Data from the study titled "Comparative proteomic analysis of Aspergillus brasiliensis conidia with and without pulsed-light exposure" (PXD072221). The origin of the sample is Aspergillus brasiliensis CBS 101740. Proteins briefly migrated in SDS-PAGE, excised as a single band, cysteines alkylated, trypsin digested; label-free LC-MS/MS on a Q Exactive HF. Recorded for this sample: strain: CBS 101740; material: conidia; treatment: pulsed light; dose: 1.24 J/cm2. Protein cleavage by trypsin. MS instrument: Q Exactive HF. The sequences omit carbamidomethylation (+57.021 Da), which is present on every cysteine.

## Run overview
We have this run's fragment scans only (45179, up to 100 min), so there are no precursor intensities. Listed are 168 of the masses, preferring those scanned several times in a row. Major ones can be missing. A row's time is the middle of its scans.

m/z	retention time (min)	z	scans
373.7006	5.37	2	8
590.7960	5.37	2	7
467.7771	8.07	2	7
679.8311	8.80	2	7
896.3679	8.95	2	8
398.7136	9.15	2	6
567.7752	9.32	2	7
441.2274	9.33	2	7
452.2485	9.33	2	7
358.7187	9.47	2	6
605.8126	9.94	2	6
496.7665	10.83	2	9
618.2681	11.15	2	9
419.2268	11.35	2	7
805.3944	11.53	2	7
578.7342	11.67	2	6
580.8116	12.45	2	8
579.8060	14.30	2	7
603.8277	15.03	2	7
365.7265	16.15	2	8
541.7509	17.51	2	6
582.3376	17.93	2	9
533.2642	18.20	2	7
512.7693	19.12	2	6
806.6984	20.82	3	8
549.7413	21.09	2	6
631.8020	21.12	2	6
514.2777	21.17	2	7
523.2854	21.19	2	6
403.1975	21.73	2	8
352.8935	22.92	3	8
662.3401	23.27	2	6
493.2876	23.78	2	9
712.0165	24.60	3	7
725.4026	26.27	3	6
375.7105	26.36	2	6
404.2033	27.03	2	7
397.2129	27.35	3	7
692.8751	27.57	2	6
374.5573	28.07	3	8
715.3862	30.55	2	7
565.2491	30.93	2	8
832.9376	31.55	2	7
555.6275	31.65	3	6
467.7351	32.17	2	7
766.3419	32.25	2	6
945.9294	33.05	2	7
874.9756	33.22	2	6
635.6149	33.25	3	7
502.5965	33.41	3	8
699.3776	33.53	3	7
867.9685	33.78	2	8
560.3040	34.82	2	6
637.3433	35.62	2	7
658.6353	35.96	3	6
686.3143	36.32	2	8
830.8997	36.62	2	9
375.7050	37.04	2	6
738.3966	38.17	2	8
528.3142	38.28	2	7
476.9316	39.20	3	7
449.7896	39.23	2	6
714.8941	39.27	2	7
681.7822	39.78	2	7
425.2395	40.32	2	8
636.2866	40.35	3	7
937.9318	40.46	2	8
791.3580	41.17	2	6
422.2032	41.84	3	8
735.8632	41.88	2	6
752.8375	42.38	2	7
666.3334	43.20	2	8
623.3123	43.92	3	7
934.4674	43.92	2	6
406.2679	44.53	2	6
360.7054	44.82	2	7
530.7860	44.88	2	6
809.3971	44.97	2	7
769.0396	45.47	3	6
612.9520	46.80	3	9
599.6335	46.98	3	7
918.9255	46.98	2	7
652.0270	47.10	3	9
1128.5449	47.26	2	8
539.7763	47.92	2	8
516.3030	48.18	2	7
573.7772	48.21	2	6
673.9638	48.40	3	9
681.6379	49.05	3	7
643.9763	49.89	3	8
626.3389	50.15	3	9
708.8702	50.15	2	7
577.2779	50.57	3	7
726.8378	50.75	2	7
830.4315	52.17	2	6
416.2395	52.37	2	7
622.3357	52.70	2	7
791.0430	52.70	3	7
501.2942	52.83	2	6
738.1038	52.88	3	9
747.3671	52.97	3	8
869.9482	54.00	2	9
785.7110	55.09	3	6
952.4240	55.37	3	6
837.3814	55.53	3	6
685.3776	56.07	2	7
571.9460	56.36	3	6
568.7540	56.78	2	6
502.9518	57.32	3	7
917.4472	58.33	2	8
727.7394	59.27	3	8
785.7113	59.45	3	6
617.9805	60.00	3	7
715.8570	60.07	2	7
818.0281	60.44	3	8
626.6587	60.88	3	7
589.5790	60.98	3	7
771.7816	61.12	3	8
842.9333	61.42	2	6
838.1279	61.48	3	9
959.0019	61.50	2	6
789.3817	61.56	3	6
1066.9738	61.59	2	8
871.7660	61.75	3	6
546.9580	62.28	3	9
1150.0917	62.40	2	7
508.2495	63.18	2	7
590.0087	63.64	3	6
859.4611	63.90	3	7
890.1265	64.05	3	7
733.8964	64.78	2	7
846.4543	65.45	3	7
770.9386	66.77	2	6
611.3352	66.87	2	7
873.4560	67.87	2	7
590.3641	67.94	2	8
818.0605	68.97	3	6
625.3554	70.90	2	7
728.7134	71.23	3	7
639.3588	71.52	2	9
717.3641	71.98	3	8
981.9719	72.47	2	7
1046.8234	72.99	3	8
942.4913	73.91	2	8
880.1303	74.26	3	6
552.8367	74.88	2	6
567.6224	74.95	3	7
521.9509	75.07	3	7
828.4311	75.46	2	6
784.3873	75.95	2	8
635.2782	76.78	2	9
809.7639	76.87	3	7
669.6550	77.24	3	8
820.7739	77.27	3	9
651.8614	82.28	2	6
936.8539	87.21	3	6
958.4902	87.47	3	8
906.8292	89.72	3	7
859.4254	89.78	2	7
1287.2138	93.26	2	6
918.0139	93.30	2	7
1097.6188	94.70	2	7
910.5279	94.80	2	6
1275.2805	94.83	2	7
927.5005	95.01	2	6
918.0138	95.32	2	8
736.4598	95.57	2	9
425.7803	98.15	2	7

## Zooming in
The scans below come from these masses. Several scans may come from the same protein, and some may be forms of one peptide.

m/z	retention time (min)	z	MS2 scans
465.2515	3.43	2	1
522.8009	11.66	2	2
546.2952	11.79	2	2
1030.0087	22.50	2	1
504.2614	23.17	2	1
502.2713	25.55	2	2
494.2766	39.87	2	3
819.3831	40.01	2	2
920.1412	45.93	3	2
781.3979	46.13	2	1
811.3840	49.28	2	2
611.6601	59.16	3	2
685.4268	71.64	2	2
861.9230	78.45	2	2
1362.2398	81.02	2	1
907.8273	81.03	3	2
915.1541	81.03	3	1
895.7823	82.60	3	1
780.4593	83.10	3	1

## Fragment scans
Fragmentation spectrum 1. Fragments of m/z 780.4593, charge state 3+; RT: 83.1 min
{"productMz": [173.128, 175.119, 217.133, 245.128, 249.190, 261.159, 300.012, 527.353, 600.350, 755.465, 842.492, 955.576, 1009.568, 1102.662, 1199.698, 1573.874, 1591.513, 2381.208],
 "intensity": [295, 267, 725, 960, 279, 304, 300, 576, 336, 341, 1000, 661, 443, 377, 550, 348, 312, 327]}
Assigned peaks: 842.492 is y(8) | 245.128 is PF internal | 217.133 is PF-CO internal | 955.576 is y(9) | 527.353 is y(5) | 1199.698 is y(11) | 1009.568 is b(9)-H2O | 1102.662 is y(10) | 755.465 is y(7) | 600.350 is y(11)^2 | 261.159 is FI internal
Putative peptide: LKTQLENLSIPFISDLPVAIK, 0.90
From: NAD(P)H-hydrate epimerase (ASPBRDRAFT_47417, A0A1L9U8C8)

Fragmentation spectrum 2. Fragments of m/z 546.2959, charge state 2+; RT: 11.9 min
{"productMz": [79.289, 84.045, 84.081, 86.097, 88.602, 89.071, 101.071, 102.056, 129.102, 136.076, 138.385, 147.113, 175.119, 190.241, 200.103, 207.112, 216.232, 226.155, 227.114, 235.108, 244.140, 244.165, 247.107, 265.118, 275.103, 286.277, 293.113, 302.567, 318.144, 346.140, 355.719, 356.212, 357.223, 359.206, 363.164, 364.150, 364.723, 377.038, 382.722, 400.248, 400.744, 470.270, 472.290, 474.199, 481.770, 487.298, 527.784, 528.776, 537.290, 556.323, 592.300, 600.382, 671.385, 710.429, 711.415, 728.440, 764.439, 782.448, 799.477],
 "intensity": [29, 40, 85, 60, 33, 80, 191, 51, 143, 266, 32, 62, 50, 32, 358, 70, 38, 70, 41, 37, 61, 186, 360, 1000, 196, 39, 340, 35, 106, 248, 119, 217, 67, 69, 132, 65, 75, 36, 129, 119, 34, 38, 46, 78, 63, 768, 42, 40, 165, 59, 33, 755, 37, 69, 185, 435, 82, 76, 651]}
Assigned peaks: 265.118 is a(2) | 487.298 is y(4) | 600.382 is y(5) | 799.477 is y(7) | 728.440 is y(6) | 200.103 is AQ internal | 293.113 is b(2) | 136.076 is imm Y | 346.140 is b(3)-H2O | 356.212 is y(6)-NH3^2 | 275.103 is b(2)-H2O | 101.071 is imm Q | 244.165 is y(2) | 711.415 is y(6)-NH3 | 537.290 is precursor-H2O^2 | 129.102 is y(1)-H2O | 363.164 is YAQ internal | 355.719 is y(6)-H2O^2 | 84.081 is imm K-NH3 | 474.199 is b(4)-H2O | 782.448 is y(7)-NH3 | 364.723 is y(6)^2 | 226.155 is y(2)-H2O | 207.112 is YA-CO internal | 710.429 is y(6)-H2O | 357.223 is ISR internal | 364.150 is b(3) | 481.770 is y(8)^2 | 147.113 is y(1) | 244.140 is SR internal | 86.097 is imm L/I | 102.056 is a(1) | 84.045 is imm E-H2O | 470.270 is y(4)-NH3 | 235.108 is YA internal
Putative peptide: EYAQISRPK, 0.99
From: Ribosomal protein L34Ae (ASPBRDRAFT_123977, A0A1L9UM78)

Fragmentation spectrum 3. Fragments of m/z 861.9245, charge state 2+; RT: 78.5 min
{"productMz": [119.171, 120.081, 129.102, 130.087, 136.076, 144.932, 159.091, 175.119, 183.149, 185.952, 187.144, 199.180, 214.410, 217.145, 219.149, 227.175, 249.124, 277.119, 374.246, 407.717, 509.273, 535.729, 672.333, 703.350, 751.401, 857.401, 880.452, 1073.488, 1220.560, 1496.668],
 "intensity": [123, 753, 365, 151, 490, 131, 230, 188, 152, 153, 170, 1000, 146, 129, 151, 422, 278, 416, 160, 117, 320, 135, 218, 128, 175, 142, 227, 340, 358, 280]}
Assigned peaks: 199.180 is a(2) | 120.081 is imm F | 136.076 is imm Y | 227.175 is b(2) | 277.119 is FE internal | 129.102 is y(1)-H2O | 1220.560 is y(10) | 1073.488 is y(9) | 509.273 is y(4) | 1496.668 is y(12) | 249.124 is FT internal | 672.333 is y(5) | 374.246 is b(3) | 130.087 is y(1)-NH3
Putative peptide: LIFEFSENAYFTNK, 0.99
From: Nucleosome assembly protein (ASPBRDRAFT_659363, A0A1L9UAT6)

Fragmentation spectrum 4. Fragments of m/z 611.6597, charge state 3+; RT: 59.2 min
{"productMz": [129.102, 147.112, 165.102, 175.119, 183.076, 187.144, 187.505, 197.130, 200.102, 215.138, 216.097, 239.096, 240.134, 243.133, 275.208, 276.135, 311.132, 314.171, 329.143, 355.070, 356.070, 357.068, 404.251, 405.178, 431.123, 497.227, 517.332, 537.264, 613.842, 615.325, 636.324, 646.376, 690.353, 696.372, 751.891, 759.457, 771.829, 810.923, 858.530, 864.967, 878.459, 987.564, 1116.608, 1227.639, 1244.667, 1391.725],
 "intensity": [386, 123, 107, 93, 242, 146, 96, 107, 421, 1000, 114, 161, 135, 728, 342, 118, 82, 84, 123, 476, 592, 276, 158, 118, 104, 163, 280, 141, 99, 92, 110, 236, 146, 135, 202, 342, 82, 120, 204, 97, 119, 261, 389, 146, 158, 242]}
Assigned peaks: 215.138 is a(2) | 243.133 is b(2) | 200.102 is AQ internal | 1116.608 is y(9) | 129.102 is y(1)-H2O | 275.208 is y(2) | 759.457 is y(6) | 517.332 is y(4) | 987.564 is y(8) | 1391.725 is y(11) | 646.376 is y(5) | 858.530 is y(7) | 751.891 is y(12)-NH3^2 | 1244.667 is y(10) | 404.251 is y(3) | 1227.639 is y(10)-NH3 | 696.372 is y(11)^2 | 147.112 is y(1) | 329.143 is EAQ internal | 276.135 is QF internal | 405.178 is FQE internal | 314.171 is b(3) | 311.132 is EAQ-H2O internal
Putative peptide: LEAQFQEEVLELEKK, 0.99
From: Nucleosome assembly protein (ASPBRDRAFT_659363, A0A1L9UAT6)

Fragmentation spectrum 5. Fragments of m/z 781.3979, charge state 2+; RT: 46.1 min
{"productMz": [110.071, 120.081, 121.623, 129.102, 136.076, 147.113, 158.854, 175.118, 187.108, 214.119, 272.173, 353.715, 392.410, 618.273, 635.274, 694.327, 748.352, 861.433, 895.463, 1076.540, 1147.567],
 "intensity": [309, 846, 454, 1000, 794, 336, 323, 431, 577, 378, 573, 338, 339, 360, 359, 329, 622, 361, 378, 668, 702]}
Assigned peaks: 129.102 is y(1)-H2O | 1147.567 is y(11) | 1076.540 is y(10) | 748.352 is y(6) | 187.108 is b(2) | 861.433 is y(7) | 635.274 is y(5) | 147.113 is y(1)
Putative peptide: VSVEAGSALIQACEK, 0.99
From: NADH-ubiquinone oxidoreductase 78 kDa subunit, mitochondrial (ASPBRDRAFT_131030, A0A1L9UC52)

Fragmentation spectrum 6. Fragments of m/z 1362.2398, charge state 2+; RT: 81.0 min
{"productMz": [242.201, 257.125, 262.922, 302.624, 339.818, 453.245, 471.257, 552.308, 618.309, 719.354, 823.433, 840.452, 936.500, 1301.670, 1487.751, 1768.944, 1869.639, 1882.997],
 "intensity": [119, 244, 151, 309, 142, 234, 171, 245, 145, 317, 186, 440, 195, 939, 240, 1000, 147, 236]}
Assigned peaks: 1768.944 is y(17) | 1301.670 is y(12) | 840.452 is b(9) | 719.354 is y(6) | 552.308 is b(6)-H2O | 257.125 is b(3) | 1487.751 is y(14) | 453.245 is b(5)-H2O | 936.500 is b(10)-NH3 | 823.433 is b(9)-NH3 | 471.257 is b(5) | 618.309 is y(5)
Putative peptide: NAALTVGNVLPLASVPEGTVVTNVEEK at M+2, 0.90
From: Uncharacterized protein (ASPBRDRAFT_159519, A0A1L9UAI3)

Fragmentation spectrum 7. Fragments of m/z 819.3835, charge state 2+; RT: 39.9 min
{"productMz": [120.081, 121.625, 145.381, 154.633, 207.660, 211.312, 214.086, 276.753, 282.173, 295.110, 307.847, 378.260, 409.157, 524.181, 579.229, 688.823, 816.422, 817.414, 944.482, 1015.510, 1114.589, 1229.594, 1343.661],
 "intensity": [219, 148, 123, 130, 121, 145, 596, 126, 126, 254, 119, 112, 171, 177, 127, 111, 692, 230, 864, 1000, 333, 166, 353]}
Assigned peaks: 1015.510 is y(11) | 944.482 is y(10) | 816.422 is y(8) | 1343.661 is y(14) | 1114.589 is y(12) | 295.110 is b(2) | 120.081 is imm F | 524.181 is b(4) | 409.157 is b(3) | 1229.594 is y(13)
Putative peptide: FM[Oxidation]NDVAGAPELGTSGR, 0.90
From: NADH-ubiquinone oxidoreductase 78 kDa subunit, mitochondrial (ASPBRDRAFT_131030, A0A1L9UC52)

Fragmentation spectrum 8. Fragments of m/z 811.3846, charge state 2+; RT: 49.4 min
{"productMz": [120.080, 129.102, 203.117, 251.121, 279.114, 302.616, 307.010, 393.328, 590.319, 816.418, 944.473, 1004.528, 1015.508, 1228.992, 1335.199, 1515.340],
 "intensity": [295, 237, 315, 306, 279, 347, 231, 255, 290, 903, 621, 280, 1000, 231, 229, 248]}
Relative to scan 7, the neutral mass is about 16.00 Da lighter. Shared peaks include scan 7's y(8), y(10) and y(11). Moved by the same mass: scan 7's b(2) to 279.114.
Assigned peaks: 1015.508 is y(11) | 816.418 is y(8) | 944.473 is y(10) | 251.121 is a(2) | 120.080 is imm F | 590.319 is y(6) | 279.114 is b(2)
Putative peptide: FMNDVAGAPELGTSGR, 0.90
From: NADH-ubiquinone oxidoreductase 78 kDa subunit, mitochondrial (ASPBRDRAFT_131030, A0A1L9UC52)

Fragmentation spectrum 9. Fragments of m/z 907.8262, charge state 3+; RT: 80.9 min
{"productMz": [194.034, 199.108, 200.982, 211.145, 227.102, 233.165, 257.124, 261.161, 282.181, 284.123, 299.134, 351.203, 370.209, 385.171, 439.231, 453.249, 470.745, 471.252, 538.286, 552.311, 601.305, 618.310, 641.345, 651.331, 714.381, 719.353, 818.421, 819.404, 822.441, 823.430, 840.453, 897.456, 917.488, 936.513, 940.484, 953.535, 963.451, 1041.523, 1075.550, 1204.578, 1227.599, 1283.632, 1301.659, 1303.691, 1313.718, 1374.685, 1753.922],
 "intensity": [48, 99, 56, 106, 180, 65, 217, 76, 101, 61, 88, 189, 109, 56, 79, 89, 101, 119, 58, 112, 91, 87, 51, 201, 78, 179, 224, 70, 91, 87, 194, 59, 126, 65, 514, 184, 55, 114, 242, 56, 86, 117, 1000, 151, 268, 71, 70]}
Assigned peaks: 1301.659 is y(12) | 1075.550 is y(10) | 818.421 is y(7) | 257.124 is b(3) | 651.331 is y(12)^2 | 840.453 is b(9) | 953.535 is b(10) | 227.102 is PE internal | 719.353 is y(6) | 917.488 is y(8) | 471.252 is b(5) | 1283.632 is y(12)-H2O | 552.311 is b(6)-H2O | 370.209 is b(4) | 211.145 is LP internal | 282.181 is PLA internal | 199.108 is PE-CO internal | 822.441 is b(9)-H2O | 453.249 is b(5)-H2O | 618.310 is y(5) | 823.430 is b(9)-NH3 | 936.513 is b(10)-NH3 | 284.123 is PEG internal | 538.286 is y(10)^2 | 385.171 is PEGT internal | 1204.578 is y(11)
Putative peptide: NAALTVGNVLPLASVPEGTVVTNVEEK, 0.90
From: Uncharacterized protein (ASPBRDRAFT_159519, A0A1L9UAI3)

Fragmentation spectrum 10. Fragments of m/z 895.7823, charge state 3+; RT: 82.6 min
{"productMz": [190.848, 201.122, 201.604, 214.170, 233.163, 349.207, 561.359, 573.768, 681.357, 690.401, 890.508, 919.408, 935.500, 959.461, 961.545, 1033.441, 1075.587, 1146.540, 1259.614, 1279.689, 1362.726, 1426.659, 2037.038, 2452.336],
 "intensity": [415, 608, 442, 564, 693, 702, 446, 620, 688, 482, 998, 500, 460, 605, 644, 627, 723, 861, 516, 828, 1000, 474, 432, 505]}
Assigned peaks: 890.508 is y(8) | 1146.540 is b(10) | 1279.689 is y(12) | 1075.587 is y(10) | 349.207 is y(3) | 233.163 is a(2) | 961.545 is y(9) | 1033.441 is b(9) | 573.768 is b(10)^2 | 201.122 is SL internal | 1259.614 is b(11) | 919.408 is b(8) | 690.401 is y(6) | 561.359 is y(5)
Putative peptide: IFDKDANDNLLM[Oxidation]GFNASLEVLTTK, 0.90
From: Protein transport protein SEC23 (ASPBRDRAFT_118387, A0A1L9UTT4)

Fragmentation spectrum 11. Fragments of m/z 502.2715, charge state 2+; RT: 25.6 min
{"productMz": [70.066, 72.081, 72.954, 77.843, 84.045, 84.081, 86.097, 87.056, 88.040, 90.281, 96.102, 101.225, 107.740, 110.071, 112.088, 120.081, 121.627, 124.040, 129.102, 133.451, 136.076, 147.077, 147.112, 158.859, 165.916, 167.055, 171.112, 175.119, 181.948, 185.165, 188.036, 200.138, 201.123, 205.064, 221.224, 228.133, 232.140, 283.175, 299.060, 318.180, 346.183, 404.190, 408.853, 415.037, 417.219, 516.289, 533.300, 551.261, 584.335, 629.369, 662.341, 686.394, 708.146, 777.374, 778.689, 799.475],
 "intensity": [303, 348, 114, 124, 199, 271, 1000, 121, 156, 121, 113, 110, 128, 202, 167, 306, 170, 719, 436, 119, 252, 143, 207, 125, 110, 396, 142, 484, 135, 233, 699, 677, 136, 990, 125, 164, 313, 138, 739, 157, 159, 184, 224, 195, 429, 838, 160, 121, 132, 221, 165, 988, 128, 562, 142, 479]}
Assigned peaks: 86.097 is imm L/I | 205.064 is b(2) | 686.394 is y(8) | 516.289 is y(6) | 175.119 is y(1) | 799.475 is y(9) | 417.219 is y(5) | 72.081 is imm V | 232.140 is y(2) | 629.369 is y(7) | 112.088 is imm R-NH3 | 228.133 is VAG internal | 346.183 is y(4)
Putative peptide: GM[Oxidation]IGIVAGGGR, 0.99
From: Uncharacterized protein (ASPBRDRAFT_159519, A0A1L9UAI3)

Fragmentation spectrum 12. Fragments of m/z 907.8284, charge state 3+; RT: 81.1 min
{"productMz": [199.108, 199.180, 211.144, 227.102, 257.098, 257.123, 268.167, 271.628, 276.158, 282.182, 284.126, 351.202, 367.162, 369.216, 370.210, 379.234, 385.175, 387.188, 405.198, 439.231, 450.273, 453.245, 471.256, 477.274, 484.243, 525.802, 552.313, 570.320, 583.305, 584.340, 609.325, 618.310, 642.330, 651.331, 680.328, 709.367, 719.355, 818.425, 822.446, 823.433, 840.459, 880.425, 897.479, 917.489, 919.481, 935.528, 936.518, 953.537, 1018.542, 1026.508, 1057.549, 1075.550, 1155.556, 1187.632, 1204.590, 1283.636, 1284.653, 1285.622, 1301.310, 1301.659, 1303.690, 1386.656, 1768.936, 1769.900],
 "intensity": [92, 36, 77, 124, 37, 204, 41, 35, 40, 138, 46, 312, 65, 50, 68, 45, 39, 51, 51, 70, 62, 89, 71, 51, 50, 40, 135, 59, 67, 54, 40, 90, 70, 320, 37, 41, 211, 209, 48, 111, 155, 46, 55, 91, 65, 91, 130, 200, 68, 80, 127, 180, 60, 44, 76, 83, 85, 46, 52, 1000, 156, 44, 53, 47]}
The same precursor as scan 9 and at about the same time. The peaks in common include scan 9's y(5), y(6), y(7), y(8), y(10), y(11), y(12) and y(12)^2.
Assigned peaks: 1301.659 is y(12) | 651.331 is y(12)^2 | 719.355 is y(6) | 818.425 is y(7) | 257.123 is b(3) | 953.537 is b(10) | 1075.550 is y(10) | 840.459 is b(9) | 282.182 is PLA internal | 552.313 is b(6)-H2O | 936.518 is b(10)-NH3 | 1057.549 is y(10)-H2O | 227.102 is PE internal | 823.433 is b(9)-NH3 | 199.108 is PE-CO internal | 935.528 is b(10)-H2O | 917.489 is y(8) | 618.310 is y(5) | 453.245 is b(5)-H2O | 1284.653 is y(12)-NH3 | 1283.636 is y(12)-H2O | 211.144 is LP internal | 1204.590 is y(11) | 471.256 is b(5) | 642.330 is y(12)-H2O^2 | 370.210 is b(4) | 1018.542 is y(9) | 583.305 is PEGTVV internal | 570.320 is b(6) | 1768.936 is y(17) | 405.198 is y(3) | 387.188 is y(3)-H2O | 369.216 is PLAS internal | 484.243 is PEGTV internal | 822.446 is b(9)-H2O | 284.126 is PEG internal | 276.158 is y(2) | 609.325 is b(7)-H2O
Putative peptide: NAALTVGNVLPLASVPEGTVVTNVEEK, 0.99
From: Uncharacterized protein (ASPBRDRAFT_159519, A0A1L9UAI3)

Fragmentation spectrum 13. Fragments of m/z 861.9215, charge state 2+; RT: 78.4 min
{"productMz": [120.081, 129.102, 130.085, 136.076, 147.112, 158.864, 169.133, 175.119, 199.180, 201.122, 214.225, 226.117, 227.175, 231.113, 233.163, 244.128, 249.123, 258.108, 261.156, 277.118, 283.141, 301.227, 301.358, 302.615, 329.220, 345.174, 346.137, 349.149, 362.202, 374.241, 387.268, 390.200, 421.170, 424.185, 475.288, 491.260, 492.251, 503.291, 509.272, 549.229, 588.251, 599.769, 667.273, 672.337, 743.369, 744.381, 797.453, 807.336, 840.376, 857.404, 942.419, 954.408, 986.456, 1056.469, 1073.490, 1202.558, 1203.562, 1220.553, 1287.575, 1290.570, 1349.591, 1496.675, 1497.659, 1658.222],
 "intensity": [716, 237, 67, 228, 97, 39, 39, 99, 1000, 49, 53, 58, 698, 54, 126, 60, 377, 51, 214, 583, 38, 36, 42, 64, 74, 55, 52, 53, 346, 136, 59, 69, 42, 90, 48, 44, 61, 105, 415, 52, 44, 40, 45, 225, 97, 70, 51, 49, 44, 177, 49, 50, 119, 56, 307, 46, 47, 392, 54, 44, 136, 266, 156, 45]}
The same precursor as scan 3 and at about the same time. The peaks in common include scan 3's b(2), b(3), y(4), y(5), y(9), y(10) and y(12).
Assigned peaks: 199.180 is a(2) | 120.081 is imm F | 227.175 is b(2) | 277.118 is FE internal | 509.272 is y(4) | 1220.553 is y(10) | 249.123 is FT internal | 362.202 is y(3) | 1073.490 is y(9) | 1496.675 is y(12) | 129.102 is y(1)-H2O | 136.076 is imm Y | 672.337 is y(5) | 261.156 is y(2) | 857.404 is y(7) | 1349.591 is y(11) | 374.241 is b(3) | 986.456 is y(8) | 503.291 is b(4) | 147.112 is y(1) | 743.369 is y(6) | 424.185 is FEF internal | 390.200 is IFE internal | 130.085 is y(1)-NH3 | 492.251 is y(4)-NH3 | 244.128 is y(2)-NH3 | 1056.469 is y(9)-NH3 | 345.174 is y(3)-NH3 | 231.113 is FT-H2O internal | 349.149 is NAY internal | 475.288 is a(4) | 1203.562 is y(10)-H2O M+1 | 1202.558 is y(10)-H2O | 491.260 is y(4)-H2O | 840.376 is y(7)-NH3
Putative peptide: LIFEFSENAYFTNK, 0.99
From: Nucleosome assembly protein (ASPBRDRAFT_659363, A0A1L9UAT6)

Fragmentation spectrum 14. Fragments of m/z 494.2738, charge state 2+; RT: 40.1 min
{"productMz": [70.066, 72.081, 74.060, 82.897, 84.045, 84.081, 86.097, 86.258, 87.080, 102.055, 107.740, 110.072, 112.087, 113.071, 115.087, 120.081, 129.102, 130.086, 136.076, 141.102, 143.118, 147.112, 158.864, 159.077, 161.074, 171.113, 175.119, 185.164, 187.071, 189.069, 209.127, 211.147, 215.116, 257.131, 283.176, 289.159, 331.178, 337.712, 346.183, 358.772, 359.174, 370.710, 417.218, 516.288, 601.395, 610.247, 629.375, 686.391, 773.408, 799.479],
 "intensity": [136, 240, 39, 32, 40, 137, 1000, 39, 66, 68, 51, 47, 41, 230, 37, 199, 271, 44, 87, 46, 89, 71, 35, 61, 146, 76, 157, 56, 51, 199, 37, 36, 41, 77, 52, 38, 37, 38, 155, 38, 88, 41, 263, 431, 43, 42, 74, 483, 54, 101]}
Compared with scan 11, this peptide measures about 16.00 Da lighter. Shared peaks include that scan's y(1), y(4), y(5), y(6), y(7), y(8) and y(9). Moved by the same mass: scan 11's b(2) to 189.069.
Assigned peaks: 86.097 is imm L/I | 686.391 is y(8) | 516.288 is y(6) | 417.218 is y(5) | 72.081 is imm V | 189.069 is b(2) | 175.119 is y(1) | 346.183 is y(4) | 161.074 is a(2) | 799.479 is y(9) | 143.118 is IG-CO internal | 359.174 is b(4) | 171.113 is IG internal | 629.375 is y(7) | 112.087 is imm R-NH3 | 215.116 is y(2)-NH3 | 289.159 is y(3) | 331.178 is a(4)
Putative peptide: GMIGIVAGGGR, 0.99
From: Uncharacterized protein (ASPBRDRAFT_159519, A0A1L9UAI3)

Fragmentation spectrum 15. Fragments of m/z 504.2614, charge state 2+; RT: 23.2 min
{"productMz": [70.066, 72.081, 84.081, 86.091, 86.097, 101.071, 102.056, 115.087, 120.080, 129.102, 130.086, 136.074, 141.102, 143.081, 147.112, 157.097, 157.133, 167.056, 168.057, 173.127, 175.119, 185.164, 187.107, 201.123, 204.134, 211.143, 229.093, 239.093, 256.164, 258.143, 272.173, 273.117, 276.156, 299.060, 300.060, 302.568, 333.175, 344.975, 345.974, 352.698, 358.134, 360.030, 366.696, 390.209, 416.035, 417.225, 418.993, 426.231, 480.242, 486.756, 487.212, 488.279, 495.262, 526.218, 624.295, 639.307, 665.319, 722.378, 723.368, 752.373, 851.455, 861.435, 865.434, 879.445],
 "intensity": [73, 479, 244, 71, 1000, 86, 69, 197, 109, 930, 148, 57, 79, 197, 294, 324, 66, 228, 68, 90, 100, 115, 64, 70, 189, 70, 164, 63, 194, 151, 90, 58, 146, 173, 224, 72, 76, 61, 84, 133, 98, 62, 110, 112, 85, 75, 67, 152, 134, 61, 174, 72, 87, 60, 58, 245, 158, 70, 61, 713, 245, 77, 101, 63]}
Assigned peaks: 86.097 is imm L/I | 129.102 is y(1)-H2O | 147.112 is y(1) | 84.081 is imm K-NH3 | 115.087 is a(2) | 143.081 is b(2) | 256.164 is b(3) | 665.319 is y(6) | 258.143 is y(2)-H2O | 130.086 is y(1)-NH3 | 276.156 is y(2) | 480.242 is y(4) | 120.080 is imm F | 865.434 is y(8) | 101.071 is imm Q | 333.175 is y(3) | 102.056 is imm E | 273.117 is SGQ internal
Putative peptide: AALSGQFGEK, 0.99
From: NADH-ubiquinone oxidoreductase 78 kDa subunit, mitochondrial (ASPBRDRAFT_131030, A0A1L9UC52)

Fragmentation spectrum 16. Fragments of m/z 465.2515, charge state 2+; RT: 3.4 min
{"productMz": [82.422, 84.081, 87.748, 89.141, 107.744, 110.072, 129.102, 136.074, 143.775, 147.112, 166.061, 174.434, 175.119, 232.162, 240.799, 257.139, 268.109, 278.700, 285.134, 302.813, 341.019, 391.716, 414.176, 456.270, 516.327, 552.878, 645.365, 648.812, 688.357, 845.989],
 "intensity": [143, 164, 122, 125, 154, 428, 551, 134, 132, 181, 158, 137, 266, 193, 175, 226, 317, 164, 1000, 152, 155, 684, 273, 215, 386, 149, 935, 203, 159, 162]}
Assigned peaks: 285.134 is b(2) | 645.365 is y(6) | 391.716 is y(7)^2 | 110.072 is imm H | 516.327 is y(5) | 414.176 is b(3) | 175.119 is y(1) | 257.139 is a(2) | 84.081 is imm K-NH3
Putative peptide: FHEVGGKR, 0.95
From: NADH-ubiquinone oxidoreductase 78 kDa subunit, mitochondrial (ASPBRDRAFT_131030, A0A1L9UC52)

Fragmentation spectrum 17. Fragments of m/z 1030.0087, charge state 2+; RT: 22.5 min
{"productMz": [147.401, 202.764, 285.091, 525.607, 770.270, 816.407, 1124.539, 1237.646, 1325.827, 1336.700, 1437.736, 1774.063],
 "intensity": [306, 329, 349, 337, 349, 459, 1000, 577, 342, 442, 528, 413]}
Assigned peaks: 1124.539 is y(10) | 1237.646 is y(11) | 1437.736 is y(13) | 816.407 is y(7) | 1336.700 is y(12)
Putative peptide: TSGNYVTVIGHNPEEGKTR, 0.90
From: Uncharacterized protein (ASPBRDRAFT_159519, A0A1L9UAI3)

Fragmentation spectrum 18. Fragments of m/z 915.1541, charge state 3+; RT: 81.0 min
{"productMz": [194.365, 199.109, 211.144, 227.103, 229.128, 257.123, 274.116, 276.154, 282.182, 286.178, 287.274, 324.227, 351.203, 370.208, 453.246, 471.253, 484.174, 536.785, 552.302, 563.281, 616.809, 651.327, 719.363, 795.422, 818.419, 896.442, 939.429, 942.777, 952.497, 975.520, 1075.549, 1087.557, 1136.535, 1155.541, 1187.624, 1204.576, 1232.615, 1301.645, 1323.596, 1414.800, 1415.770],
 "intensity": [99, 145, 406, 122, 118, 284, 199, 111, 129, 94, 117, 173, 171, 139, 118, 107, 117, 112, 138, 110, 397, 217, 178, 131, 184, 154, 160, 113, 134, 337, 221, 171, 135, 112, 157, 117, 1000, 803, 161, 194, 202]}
Assigned peaks: no ion series assigned
Putative peptide: not identified

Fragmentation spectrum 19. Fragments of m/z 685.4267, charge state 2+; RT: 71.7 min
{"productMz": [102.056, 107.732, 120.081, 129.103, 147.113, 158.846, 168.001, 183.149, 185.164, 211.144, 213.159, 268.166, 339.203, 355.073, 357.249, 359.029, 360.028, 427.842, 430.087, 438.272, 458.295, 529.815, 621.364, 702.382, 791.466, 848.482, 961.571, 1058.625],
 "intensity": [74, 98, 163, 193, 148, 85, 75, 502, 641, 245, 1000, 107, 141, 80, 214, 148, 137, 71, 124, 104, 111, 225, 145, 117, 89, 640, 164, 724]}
Assigned peaks: 213.159 is b(2) | 1058.625 is y(10) | 185.164 is a(2) | 848.482 is y(8) | 183.149 is PI-CO internal | 211.144 is PI internal | 529.815 is y(10)^2 | 357.249 is y(3) | 129.103 is y(1)-H2O | 961.571 is y(9) | 147.113 is y(1) | 621.364 is y(5) | 339.203 is PIGA internal | 458.295 is y(4) | 268.166 is PIG internal | 438.272 is PIGAV internal | 791.466 is y(7)
Putative peptide: LVVPIGAVYTPLK, 0.99
From: Protein transport protein SEC23 (ASPBRDRAFT_118387, A0A1L9UTT4)

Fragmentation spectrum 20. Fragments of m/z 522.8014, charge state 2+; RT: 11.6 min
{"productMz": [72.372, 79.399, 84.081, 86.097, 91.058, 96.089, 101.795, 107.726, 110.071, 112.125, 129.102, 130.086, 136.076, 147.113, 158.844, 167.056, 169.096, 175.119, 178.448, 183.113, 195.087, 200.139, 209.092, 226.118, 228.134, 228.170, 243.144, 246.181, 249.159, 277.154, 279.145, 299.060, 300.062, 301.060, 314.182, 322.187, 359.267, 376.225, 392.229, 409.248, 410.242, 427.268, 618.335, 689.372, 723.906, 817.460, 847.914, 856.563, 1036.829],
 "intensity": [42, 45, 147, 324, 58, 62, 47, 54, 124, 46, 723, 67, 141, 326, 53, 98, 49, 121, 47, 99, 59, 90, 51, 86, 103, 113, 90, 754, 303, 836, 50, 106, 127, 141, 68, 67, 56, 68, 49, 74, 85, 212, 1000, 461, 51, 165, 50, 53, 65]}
Assigned peaks: 618.335 is y(5) | 689.372 is y(6) | 86.097 is imm L/I | 427.268 is b(4) | 817.460 is y(7) | 84.081 is imm K-NH3 | 175.119 is y(1) | 228.134 is b(2) | 200.139 is a(2) | 410.242 is b(4)-NH3 | 314.182 is NKA internal | 322.187 is y(2)
Putative peptide: LNKAPAQFR, 0.99
From: Uncharacterized protein (ASPBRDRAFT_159519, A0A1L9UAI3)

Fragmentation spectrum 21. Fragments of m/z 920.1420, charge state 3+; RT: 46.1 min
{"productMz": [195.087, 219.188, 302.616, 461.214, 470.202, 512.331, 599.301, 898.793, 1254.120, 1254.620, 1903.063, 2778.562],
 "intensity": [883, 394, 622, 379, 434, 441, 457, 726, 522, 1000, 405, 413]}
Assigned peaks: 1254.620 is y(14) | 1254.120 is y(26)^2 | 599.301 is y(13)^2
Putative peptide: IHPPSSGKDVLVICGPGNNGGDGLVAAR at M+1, 0.60
From: NAD(P)H-hydrate epimerase (ASPBRDRAFT_47417, A0A1L9U8C8), if the peptide is right

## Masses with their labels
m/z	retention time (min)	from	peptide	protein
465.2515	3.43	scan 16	FHEVGGKR	NADH-ubiquinone oxidoreductase 78 kDa subunit, mitochondrial (A0A1L9UC52)
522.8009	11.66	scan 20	LNKAPAQFR	Uncharacterized protein (A0A1L9UAI3)
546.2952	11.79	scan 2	EYAQISRPK	Ribosomal protein L34Ae (A0A1L9UM78)
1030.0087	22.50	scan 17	TSGNYVTVIGHNPEEGKTR	Uncharacterized protein (A0A1L9UAI3)
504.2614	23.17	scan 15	AALSGQFGEK	NADH-ubiquinone oxidoreductase 78 kDa subunit, mitochondrial (A0A1L9UC52)
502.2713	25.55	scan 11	GM[Oxidation]IGIVAGGGR	Uncharacterized protein (A0A1L9UAI3)
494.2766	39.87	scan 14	GMIGIVAGGGR	Uncharacterized protein (A0A1L9UAI3)
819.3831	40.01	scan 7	FM[Oxidation]NDVAGAPELGTSGR	NADH-ubiquinone oxidoreductase 78 kDa subunit, mitochondrial (A0A1L9UC52)
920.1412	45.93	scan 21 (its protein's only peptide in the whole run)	IHPPSSGKDVLVICGPGNNGGDGLVAAR at M+1 (uncertain)	NAD(P)H-hydrate epimerase (A0A1L9U8C8), if the peptide is right (rests on one peptide)
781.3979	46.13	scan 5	VSVEAGSALIQACEK	NADH-ubiquinone oxidoreductase 78 kDa subunit, mitochondrial (A0A1L9UC52)
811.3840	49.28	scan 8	FMNDVAGAPELGTSGR	NADH-ubiquinone oxidoreductase 78 kDa subunit, mitochondrial (A0A1L9UC52)
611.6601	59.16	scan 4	LEAQFQEEVLELEKK	Nucleosome assembly protein (A0A1L9UAT6)
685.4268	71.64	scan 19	LVVPIGAVYTPLK	Protein transport protein SEC23 (A0A1L9UTT4)
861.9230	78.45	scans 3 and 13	LIFEFSENAYFTNK	Nucleosome assembly protein (A0A1L9UAT6)
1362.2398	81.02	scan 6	NAALTVGNVLPLASVPEGTVVTNVEEK at M+2	Uncharacterized protein (A0A1L9UAI3)
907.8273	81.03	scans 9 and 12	NAALTVGNVLPLASVPEGTVVTNVEEK	Uncharacterized protein (A0A1L9UAI3)
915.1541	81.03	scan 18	no label	-
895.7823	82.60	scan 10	IFDKDANDNLLM[Oxidation]GFNASLEVLTTK	Protein transport protein SEC23 (A0A1L9UTT4)
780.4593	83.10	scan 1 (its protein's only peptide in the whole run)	LKTQLENLSIPFISDLPVAIK	NAD(P)H-hydrate epimerase (A0A1L9U8C8) (rests on one peptide)

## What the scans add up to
- Scans 3, 4 and 13: 2 peptides of Nucleosome assembly protein (ASPBRDRAFT_659363, A0A1L9UAT6). These scans cover residues 106-120 and 222-235 of its 402 residues.
- Scans 5, 7, 8, 15 and 16: 4 peptides of NADH-ubiquinone oxidoreductase 78 kDa subunit, mitochondrial (ASPBRDRAFT_131030, A0A1L9UC52). These scans cover residues 43-57, 155-162, 189-204 and 461-470 of its 737 residues.
- Scans 6, 9, 11, 12, 14, 17 and 20: 4 peptides of Uncharacterized protein (ASPBRDRAFT_159519, A0A1L9UAI3). These scans cover residues 22-30, 93-119, 129-147 and 164-174 of its 254 residues.
- Scans 10 and 19: 2 peptides of Protein transport protein SEC23 (ASPBRDRAFT_118387, A0A1L9UTT4). These scans cover residues 36-48 and 390-413 of its 761 residues.